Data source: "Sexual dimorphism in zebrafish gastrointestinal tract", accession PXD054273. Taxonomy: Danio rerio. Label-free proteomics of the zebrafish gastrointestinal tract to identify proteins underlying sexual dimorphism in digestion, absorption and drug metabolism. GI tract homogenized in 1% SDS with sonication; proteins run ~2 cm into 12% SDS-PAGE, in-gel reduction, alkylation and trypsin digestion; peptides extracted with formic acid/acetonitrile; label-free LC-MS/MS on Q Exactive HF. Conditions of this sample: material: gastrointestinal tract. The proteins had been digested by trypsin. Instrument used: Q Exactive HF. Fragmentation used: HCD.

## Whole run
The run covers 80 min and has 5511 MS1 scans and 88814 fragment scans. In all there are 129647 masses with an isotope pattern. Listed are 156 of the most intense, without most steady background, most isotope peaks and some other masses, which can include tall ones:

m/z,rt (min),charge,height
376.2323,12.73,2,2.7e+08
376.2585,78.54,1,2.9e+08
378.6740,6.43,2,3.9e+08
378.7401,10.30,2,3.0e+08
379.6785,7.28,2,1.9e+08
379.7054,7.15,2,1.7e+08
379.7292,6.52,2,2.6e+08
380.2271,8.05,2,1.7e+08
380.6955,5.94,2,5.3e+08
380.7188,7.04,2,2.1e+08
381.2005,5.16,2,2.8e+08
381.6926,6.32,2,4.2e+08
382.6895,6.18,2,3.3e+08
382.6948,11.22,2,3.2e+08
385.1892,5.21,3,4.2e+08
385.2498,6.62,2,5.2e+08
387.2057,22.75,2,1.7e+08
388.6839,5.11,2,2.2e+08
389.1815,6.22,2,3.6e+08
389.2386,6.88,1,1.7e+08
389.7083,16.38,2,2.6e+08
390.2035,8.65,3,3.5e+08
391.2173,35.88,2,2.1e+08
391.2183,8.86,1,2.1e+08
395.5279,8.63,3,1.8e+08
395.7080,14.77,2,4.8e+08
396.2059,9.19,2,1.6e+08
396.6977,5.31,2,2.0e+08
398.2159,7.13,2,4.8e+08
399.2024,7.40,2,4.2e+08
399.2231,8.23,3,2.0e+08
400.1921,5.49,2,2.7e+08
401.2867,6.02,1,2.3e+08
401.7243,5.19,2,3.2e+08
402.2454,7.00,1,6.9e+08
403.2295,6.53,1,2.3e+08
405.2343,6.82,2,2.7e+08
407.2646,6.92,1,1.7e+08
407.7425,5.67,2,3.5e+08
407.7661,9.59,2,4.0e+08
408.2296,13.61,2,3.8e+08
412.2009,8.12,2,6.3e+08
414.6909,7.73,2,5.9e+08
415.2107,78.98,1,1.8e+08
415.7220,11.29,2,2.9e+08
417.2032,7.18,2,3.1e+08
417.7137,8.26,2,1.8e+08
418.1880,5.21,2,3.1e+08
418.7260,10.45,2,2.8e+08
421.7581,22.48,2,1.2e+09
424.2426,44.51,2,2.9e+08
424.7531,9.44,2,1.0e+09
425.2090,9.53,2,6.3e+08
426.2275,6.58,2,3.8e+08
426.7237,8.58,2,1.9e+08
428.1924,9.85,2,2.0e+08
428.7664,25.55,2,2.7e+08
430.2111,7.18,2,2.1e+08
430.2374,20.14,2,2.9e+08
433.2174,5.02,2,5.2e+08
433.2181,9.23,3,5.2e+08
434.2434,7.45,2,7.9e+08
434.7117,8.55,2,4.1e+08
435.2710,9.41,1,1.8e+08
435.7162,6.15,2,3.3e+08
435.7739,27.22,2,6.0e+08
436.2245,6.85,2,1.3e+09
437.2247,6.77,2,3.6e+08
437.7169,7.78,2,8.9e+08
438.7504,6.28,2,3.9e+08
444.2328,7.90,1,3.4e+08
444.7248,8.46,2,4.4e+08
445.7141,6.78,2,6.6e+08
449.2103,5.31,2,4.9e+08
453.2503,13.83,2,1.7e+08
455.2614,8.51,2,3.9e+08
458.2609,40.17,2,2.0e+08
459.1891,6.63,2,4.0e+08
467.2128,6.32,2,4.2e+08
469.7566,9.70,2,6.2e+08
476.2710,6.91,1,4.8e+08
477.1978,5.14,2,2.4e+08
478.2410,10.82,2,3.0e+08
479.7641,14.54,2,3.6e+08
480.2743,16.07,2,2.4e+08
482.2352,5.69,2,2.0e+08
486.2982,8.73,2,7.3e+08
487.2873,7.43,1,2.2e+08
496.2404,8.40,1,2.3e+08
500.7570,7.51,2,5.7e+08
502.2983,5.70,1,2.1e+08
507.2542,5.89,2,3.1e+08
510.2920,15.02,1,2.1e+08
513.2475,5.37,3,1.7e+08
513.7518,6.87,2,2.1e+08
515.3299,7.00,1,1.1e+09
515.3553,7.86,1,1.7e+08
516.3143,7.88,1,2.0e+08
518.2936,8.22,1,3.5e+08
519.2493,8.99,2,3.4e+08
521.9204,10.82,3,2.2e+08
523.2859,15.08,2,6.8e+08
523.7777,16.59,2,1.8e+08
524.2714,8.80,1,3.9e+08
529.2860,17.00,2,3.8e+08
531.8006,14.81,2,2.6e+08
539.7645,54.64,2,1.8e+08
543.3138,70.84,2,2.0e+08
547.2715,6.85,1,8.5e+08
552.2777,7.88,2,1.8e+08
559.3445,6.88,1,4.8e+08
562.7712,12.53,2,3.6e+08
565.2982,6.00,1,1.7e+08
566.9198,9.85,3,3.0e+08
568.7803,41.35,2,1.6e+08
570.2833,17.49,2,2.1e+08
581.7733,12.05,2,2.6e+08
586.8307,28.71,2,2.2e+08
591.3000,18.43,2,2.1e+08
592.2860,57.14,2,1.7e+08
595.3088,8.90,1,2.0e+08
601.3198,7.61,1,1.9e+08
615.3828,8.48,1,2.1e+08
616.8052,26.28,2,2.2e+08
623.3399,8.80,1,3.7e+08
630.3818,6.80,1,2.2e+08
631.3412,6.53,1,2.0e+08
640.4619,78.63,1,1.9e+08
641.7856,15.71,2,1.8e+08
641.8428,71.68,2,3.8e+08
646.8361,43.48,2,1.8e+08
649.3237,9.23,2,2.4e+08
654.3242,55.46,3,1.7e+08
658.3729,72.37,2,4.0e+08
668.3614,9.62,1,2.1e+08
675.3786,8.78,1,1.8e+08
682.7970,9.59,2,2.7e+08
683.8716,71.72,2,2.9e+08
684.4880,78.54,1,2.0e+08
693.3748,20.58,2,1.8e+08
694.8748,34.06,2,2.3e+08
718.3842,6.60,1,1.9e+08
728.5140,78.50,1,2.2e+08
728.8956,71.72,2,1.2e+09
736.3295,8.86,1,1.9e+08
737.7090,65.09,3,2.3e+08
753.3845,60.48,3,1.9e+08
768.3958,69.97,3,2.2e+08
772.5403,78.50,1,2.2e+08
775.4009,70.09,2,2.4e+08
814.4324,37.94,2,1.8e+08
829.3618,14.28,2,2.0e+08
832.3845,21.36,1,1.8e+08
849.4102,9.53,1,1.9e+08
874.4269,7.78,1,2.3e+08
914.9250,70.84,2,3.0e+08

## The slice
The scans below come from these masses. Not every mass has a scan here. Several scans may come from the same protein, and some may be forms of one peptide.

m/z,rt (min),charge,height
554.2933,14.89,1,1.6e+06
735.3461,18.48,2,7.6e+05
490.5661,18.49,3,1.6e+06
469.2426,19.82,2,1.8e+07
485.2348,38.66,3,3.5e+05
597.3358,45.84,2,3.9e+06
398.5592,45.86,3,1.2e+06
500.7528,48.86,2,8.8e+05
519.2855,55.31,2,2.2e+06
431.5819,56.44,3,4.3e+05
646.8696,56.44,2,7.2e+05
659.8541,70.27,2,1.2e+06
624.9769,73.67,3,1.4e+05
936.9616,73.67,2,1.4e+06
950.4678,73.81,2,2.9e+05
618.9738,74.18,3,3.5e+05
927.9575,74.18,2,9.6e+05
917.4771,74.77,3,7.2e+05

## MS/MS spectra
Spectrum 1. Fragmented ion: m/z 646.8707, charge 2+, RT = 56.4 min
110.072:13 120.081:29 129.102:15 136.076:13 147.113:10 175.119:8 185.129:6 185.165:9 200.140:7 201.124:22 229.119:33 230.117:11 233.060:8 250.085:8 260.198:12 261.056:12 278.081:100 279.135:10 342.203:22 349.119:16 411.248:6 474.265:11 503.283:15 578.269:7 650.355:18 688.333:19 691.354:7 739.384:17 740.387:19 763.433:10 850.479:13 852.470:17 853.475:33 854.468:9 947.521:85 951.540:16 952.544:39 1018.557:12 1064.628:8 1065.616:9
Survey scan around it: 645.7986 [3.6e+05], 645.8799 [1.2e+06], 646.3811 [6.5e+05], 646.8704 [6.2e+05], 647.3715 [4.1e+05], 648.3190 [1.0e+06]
Top hit: DLIVLNDVHRV [almost certain]
From: Aminopeptidase (anpepb.1, A4FUN4)
Fragment assignments: 229.119: b(2)+, 201.124: a(2)+, 342.203: b(3)+, 739.384: y(6)+, 852.470: y(7)+, 951.540: y(8)+, 110.072: immonium H, 1064.628: y(9)+, 411.248: y(3)+

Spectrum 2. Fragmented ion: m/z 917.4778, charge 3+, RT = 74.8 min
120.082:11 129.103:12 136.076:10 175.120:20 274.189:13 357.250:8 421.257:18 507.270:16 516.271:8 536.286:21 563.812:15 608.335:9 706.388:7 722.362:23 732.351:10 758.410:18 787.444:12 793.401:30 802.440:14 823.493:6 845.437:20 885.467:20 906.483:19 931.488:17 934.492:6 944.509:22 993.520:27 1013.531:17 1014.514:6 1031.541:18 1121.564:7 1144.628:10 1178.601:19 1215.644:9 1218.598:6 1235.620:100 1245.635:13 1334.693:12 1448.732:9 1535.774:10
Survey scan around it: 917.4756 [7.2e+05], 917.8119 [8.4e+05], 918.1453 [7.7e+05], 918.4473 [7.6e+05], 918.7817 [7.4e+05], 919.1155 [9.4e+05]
Top hit: KQDATSTIVSIASNVGGQSLAWDFVR [almost certain]
From: Aminopeptidase (anpepb.1, A4FUN4)
Fragment assignments: 1235.620: y(11)+, 793.401: y(6)+, 993.520: y(8)+, 722.362: y(5)+, 944.509: b(9)+, 536.286: y(4)+, 175.120: y(1)+, 845.437: b(8)+, 1178.601: y(10)+, 906.483: y(7)+, 421.257: y(3)+, 758.410: b(15)++, 1031.541: b(10)+, 1013.531: b(10)-H2O+, 507.270: b(10)-H2O++, 563.812: b(11)-H2O++, 274.189: y(2)+, 1334.693: y(12)+, 120.082: immonium F, 1144.628: b(11)+, 732.351: b(7)+, 1535.774: y(14)+, 1448.732: y(13)+, 608.335: b(12)++, 1215.644: b(12)+, 516.271: b(10)++, 1121.564: y(9)+, 1014.514: b(10)-NH3+, 1218.598: y(11)-NH3+

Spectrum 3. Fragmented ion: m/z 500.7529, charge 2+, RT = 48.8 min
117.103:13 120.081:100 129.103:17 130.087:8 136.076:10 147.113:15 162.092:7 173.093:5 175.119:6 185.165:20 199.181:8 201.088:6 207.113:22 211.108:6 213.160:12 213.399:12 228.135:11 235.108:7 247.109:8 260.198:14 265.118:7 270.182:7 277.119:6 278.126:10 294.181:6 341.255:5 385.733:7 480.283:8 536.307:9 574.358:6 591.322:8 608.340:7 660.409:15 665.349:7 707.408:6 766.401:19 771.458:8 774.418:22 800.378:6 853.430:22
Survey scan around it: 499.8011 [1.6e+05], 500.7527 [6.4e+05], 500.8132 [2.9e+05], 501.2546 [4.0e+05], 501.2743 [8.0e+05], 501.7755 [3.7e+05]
Top hit: FSTEFELK [almost certain]
From: Aminopeptidase (anpepb.1, A4FUN4)
Fragment assignments: 120.081: immonium F, 207.113: a(2)+, 853.430: y(7)+, 766.401: y(6)+, 129.103: y(1)-H2O+, 147.113: y(1)+, 260.198: y(2)+, 536.307: y(4)+, 130.087: y(1)-NH3+, 235.108: b(2)+, 665.349: y(5)+, 277.119: internal-EF

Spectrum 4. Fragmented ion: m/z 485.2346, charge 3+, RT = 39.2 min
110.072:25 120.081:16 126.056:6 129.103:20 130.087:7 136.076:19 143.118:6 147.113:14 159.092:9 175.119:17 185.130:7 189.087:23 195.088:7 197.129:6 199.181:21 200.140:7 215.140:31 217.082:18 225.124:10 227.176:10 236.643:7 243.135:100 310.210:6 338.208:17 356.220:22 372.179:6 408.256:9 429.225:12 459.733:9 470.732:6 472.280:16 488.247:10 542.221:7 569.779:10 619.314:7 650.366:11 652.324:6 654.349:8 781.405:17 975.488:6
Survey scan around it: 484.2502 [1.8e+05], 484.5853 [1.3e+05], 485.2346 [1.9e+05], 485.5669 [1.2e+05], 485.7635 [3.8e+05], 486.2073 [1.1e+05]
Top hit: SEVYGHMQAYIR [almost certain]
From: Aminopeptidase (anpepb.1, A4FUN4)
Fragment assignments: 110.072: immonium H, 189.087: a(2)+, 136.076: immonium Y, 217.082: b(2)+, 175.119: y(1)+, 781.405: y(6)+, 650.366: y(5)+, 569.779: y(9)++, 488.247: y(8)++, 459.733: y(7)++, 619.314: y(10)++, 975.488: y(8)+

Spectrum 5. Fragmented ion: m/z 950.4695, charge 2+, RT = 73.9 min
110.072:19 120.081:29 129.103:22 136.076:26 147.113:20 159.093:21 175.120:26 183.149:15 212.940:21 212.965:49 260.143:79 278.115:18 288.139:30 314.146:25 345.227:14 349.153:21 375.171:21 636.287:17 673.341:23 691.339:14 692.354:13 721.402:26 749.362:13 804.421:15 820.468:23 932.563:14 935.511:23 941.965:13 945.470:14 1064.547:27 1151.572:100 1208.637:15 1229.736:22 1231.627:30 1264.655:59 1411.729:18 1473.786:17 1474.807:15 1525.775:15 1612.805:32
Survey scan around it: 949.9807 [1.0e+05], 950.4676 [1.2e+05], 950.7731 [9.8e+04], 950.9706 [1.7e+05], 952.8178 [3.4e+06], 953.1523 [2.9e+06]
Top hit: [+43.0058]-MLSNFLSEDVFTQGLR [highly likely]
From: Aminopeptidase (anpepb.1, A4FUN4)
Fragment assignments: 1151.572: y(10)+, 260.143: a(2)+, 1264.655: y(11)+, 1612.805: y(14)+, 288.139: b(2)+, 120.081: immonium F, 1064.547: y(9)+, 175.120: y(1)+, 721.402: y(6)+, 935.511: y(8)+, 820.468: y(7)+, 375.171: b(3)+, 349.153: internal-SNF, 1411.729: y(12)+, 636.287: b(5)+, 1525.775: y(13)+, 345.227: y(3)+, 941.965: precursor-NH3++, 749.362: b(6)+

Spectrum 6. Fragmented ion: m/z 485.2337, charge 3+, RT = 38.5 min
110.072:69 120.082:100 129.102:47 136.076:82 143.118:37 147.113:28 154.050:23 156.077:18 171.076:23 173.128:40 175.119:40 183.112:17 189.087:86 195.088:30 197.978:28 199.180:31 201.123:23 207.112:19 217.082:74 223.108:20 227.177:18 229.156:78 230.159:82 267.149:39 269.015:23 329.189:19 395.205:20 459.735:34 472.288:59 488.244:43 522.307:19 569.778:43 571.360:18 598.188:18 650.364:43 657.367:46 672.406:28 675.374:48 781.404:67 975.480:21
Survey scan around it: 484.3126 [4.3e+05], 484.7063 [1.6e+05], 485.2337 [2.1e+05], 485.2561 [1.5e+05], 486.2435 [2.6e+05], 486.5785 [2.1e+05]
Same precursor as scan 4. Recurring here: scan 4's b(2)+, y(1)+, y(5)+, y(6)+, y(7)++, y(8)+, y(8)++ and y(9)++.
Top hit: SEVYGHMQAYIR [almost certain]
From: Aminopeptidase (anpepb.1, A4FUN4)
Fragment assignments: 189.087: a(2)+, 136.076: immonium Y, 217.082: b(2)+, 110.072: immonium H, 781.404: y(6)+, 488.244: y(8)++, 650.364: y(5)+, 569.778: y(9)++, 175.119: y(1)+, 459.735: y(7)++, 975.480: y(8)+, 522.307: y(4)+

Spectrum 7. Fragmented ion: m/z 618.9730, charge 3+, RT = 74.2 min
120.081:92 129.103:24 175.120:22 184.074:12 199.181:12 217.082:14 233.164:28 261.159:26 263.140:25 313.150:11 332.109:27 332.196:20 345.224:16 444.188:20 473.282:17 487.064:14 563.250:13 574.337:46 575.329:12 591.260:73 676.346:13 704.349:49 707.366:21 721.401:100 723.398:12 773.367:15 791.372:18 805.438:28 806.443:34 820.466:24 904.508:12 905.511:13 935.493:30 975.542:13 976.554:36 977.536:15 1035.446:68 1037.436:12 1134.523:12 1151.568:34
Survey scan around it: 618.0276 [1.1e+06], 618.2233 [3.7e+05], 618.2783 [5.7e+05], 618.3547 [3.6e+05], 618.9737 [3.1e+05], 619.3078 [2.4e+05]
Relative to scan 5, the neutral mass is about 45.03 Da lighter. Recurring here: that scan's y(1)+, y(3)+, y(6)+, y(7)+, y(8)+ and y(10)+. Shifted by that mass: scan 5's b(5)+ to 591.260, b(6)+ to 704.349.
Top hit: M[+15.9949]LS[-18.0106]NFLSEDVFTQGLR [highly likely]
From: Aminopeptidase (anpepb.1, A4FUN4)
Fragment assignments: 721.401: y(6)+, 120.081: immonium F, 591.260: b(5)+, 1035.446: b(9)+, 704.349: b(6)+, 574.337: y(5)+, 1151.568: y(10)+, 935.493: y(8)+, 233.164: internal-FL-CO, 332.109: internal-SED, 261.159: internal-FL, 820.466: y(7)+, 175.120: y(1)+, 444.188: b(4)+, 791.372: b(7)+, 473.282: y(4)+, 345.224: y(3)+, 773.367: b(7)-H2O+, 217.082: internal-SE, 676.346: a(6)+, 1134.523: b(10)+, 184.074: internal-S[-18.0106]N

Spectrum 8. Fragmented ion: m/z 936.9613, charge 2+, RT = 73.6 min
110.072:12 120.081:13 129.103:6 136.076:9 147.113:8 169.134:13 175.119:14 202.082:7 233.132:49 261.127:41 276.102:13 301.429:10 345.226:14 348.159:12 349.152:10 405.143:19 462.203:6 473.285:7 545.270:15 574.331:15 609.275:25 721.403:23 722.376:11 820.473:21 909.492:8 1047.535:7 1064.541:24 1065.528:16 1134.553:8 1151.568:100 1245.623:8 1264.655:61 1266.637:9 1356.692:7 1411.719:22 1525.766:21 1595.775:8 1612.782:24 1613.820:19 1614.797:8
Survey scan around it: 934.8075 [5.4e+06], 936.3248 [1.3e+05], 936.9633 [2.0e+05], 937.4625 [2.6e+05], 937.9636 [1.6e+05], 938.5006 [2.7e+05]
Relative to scan 7, the neutral mass is about 18.01 Da heavier. The peaks in common include that scan's y(1)+, y(3)+, y(4)+, y(5)+, y(6)+, y(7)+ and y(10)+. Moved by the same mass: scan 7's b(4)+ to 462.203, b(5)+ to 609.275.
Top hit: M[+15.9949]LSNFLSEDVFTQGLR [almost certain]
From: Aminopeptidase (anpepb.1, A4FUN4)
Fragment assignments: 1151.568: y(10)+, 1264.655: y(11)+, 233.132: a(2)+, 261.127: b(2)+, 609.275: b(5)+, 1612.782: y(14)+, 1064.541: y(9)+, 721.403: y(6)+, 1411.719: y(12)+, 1525.766: y(13)+, 820.473: y(7)+, 545.270: b(5)-CH4SO+, 574.331: y(5)+, 175.119: y(1)+, 345.226: y(3)+, 120.081: immonium F, 348.159: b(3)+, 349.152: internal-SNF, 1595.775: y(14)-NH3+, 1134.553: y(10)-NH3+, 202.082: internal-SN, 473.285: y(4)+, 462.203: b(4)+

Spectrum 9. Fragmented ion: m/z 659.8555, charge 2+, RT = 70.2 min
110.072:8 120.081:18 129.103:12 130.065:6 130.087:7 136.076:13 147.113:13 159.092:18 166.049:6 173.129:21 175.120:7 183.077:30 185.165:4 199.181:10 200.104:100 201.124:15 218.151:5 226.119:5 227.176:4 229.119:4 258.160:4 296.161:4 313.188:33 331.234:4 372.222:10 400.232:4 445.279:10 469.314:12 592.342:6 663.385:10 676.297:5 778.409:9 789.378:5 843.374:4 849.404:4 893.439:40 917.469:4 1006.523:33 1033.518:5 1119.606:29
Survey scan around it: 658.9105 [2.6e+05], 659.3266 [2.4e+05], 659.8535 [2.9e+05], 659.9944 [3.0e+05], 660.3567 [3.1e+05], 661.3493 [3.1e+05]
Top hit: AQLIDDAFNLAK [almost certain]
From: Aminopeptidase (anpepb.1, A4FUN4)
Fragment assignments: 200.104: b(2)+, 893.439: y(8)+, 313.188: b(3)+, 1006.523: y(9)+, 183.077: b(2)-NH3+, 1119.606: y(10)+, 120.081: immonium F, 201.124: y(2)-NH3+, 147.113: y(1)+, 129.103: y(1)-H2O+, 663.385: y(6)+, 199.181: internal-LI-CO, 445.279: y(4)+, 778.409: y(7)+, 130.087: y(1)-NH3+, 592.342: y(5)+, 218.151: y(2)+, 331.234: y(3)+, 229.119: internal-ID, 296.161: b(3)-NH3+, 227.176: internal-LI

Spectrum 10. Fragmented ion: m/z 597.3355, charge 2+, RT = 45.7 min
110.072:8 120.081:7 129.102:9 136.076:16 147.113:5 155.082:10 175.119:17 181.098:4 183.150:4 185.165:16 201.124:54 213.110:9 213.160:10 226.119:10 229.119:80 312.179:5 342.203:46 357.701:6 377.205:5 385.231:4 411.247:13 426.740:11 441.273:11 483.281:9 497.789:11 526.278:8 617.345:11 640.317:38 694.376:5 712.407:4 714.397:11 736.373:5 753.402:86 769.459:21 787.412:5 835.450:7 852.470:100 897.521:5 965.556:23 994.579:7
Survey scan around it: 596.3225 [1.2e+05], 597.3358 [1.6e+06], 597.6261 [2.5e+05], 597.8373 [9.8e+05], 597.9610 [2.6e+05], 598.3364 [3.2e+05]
Against scan 1, this peptide measures about 99.07 Da lighter. Recurring here: that scan's b(2)+ and b(3)+. Shifted by that mass: that scan's y(3)+ to 312.179 (y(2)+ here), y(6)+ to 640.317 (y(5)+ here), y(7)+ to 753.402 (y(6)+ here), y(8)+ to 852.470 (y(7)+ here), y(9)+ to 965.556 (y(8)+ here).
Top hit: DLIVLNDVHR [almost certain]
From: Aminopeptidase (anpepb.1, A4FUN4)
Fragment assignments: 852.470: y(7)+, 753.402: y(6)+, 229.119: b(2)+, 201.124: a(2)+, 342.203: b(3)+, 640.317: y(5)+, 965.556: y(8)+, 175.119: y(1)+, 185.165: internal-IV-CO, 411.247: y(3)+, 426.740: y(7)++, 441.273: b(4)+, 213.160: internal-IV, 483.281: y(8)++, 526.278: y(4)+, 110.072: immonium H, 835.450: y(7)-NH3+, 736.373: y(6)-NH3+, 377.205: y(6)++, 312.179: y(2)+

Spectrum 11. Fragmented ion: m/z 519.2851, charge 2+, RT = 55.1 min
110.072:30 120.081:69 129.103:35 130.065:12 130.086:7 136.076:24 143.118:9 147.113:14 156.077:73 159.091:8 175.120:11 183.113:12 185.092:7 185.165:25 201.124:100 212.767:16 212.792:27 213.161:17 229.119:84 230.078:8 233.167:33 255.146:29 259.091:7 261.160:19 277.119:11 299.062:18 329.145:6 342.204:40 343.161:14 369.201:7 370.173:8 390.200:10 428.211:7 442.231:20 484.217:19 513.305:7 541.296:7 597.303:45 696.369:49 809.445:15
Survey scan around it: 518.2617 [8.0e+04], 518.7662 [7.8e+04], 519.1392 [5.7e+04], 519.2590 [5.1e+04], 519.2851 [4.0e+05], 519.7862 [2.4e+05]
Against scan 10, this peptide measures about 156.10 Da lighter. Recurring here: scan 10's b(2)+ and b(3)+. Moved by the same mass: scan 10's y(2)+ to 156.077 (y(1)+ here), y(3)+ to 255.146 (y(2)+ here), y(4)+ to 370.173 (y(3)+ here), y(5)+ to 484.217 (y(4)+ here), y(6)+ to 597.303 (y(5)+ here).
Top hit: DLIVLNDVH [almost certain]
From: Aminopeptidase (anpepb.1, A4FUN4)
Fragment assignments: 201.124: a(2)+, 229.119: b(2)+, 156.077: y(1)+, 696.369: y(6)+, 597.303: y(5)+, 342.204: b(3)+, 110.072: immonium H, 255.146: y(2)+, 185.165: internal-IV-CO, 442.231: internal-VLND, 484.217: y(4)+, 213.161: internal-IV, 343.161: internal-LND, 230.078: internal-ND, 370.173: y(3)+, 329.145: internal-NDV

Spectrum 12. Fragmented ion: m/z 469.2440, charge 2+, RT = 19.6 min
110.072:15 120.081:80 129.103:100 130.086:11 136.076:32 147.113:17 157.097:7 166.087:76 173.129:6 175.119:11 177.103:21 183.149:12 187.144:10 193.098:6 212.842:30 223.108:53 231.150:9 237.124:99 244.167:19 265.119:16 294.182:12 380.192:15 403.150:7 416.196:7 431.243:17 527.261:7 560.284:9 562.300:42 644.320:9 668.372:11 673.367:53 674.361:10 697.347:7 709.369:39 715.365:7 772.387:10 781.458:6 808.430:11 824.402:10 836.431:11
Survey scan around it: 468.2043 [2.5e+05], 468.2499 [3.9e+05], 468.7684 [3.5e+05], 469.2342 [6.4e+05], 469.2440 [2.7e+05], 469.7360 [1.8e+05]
Top hit: TYLEHFK [almost certain]
From: Aminopeptidase (anpepb.1, A4FUN4)
Fragment assignments: 129.103: y(1)-H2O+, 237.124: a(2)+, 120.081: immonium F, 673.367: y(5)+, 136.076: immonium Y, 147.113: y(1)+, 431.243: y(3)+, 265.119: b(2)+, 380.192: internal-LEH, 110.072: immonium H, 294.182: y(2)+, 130.086: y(1)-NH3+, 836.431: y(6)+, 560.284: y(4)+, 527.261: internal-LEHF

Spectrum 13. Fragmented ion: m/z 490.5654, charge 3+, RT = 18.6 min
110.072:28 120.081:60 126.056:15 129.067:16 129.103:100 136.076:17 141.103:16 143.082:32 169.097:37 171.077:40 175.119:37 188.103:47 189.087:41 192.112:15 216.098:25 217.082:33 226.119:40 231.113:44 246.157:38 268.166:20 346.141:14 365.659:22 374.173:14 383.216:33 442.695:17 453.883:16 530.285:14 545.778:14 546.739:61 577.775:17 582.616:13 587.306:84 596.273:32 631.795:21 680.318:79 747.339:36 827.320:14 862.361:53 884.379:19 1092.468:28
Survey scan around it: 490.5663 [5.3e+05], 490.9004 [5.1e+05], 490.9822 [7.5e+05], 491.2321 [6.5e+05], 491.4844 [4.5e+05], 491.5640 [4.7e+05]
Compared with scan 4, this peptide measures about 15.99 Da heavier. The peaks in common include that scan's b(2)+ and y(1)+. Shifted by that mass, divided by the ion's charge: scan 4's y(9)++ to 577.775.
Top hit: SEVYGHM[+15.9949]QAYIR [highly likely]
From: Aminopeptidase (anpepb.1, A4FUN4)
Fragment assignments: 189.087: a(2)+, 175.119: y(1)+, 217.082: b(2)+, 110.072: immonium H, 136.076: immonium Y, 577.775: y(9)++, 545.778: y(9)-CH4SO++

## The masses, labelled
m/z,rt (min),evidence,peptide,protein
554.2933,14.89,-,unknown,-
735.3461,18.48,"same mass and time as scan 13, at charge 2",SEVYGHM[+15.9949]QAYIR,anpepb.1
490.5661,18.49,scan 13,SEVYGHM[+15.9949]QAYIR,anpepb.1
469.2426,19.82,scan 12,TYLEHFK,anpepb.1
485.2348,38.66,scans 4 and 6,SEVYGHMQAYIR,anpepb.1
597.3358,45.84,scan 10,DLIVLNDVHR,anpepb.1
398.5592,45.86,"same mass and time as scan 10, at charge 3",DLIVLNDVHR,anpepb.1
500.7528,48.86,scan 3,FSTEFELK,anpepb.1
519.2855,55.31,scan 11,DLIVLNDVH,anpepb.1
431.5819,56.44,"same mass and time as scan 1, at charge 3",DLIVLNDVHRV,anpepb.1
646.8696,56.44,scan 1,DLIVLNDVHRV,anpepb.1
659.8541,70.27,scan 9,AQLIDDAFNLAK,anpepb.1
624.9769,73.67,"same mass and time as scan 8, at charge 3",M[+15.9949]LSNFLSEDVFTQGLR,anpepb.1
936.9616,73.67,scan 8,M[+15.9949]LSNFLSEDVFTQGLR,anpepb.1
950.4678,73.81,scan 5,[+43.0058]-MLSNFLSEDVFTQGLR,anpepb.1
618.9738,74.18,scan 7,M[+15.9949]LS[-18.0106]NFLSEDVFTQGLR,anpepb.1
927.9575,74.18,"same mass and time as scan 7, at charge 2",M[+15.9949]LS[-18.0106]NFLSEDVFTQGLR,anpepb.1
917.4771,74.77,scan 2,KQDATSTIVSIASNVGGQSLAWDFVR,anpepb.1

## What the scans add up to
- Scans 1, 2, 3, 4, 5, 6, 7, 8, 9, 10, 11, 12 and 13: 9 peptides of Aminopeptidase (anpepb.1, A4FUN4). These scans cover residues 432-442, 485-507, 657-668, 710-721, 853-878 and 906-913 of its 965 residues.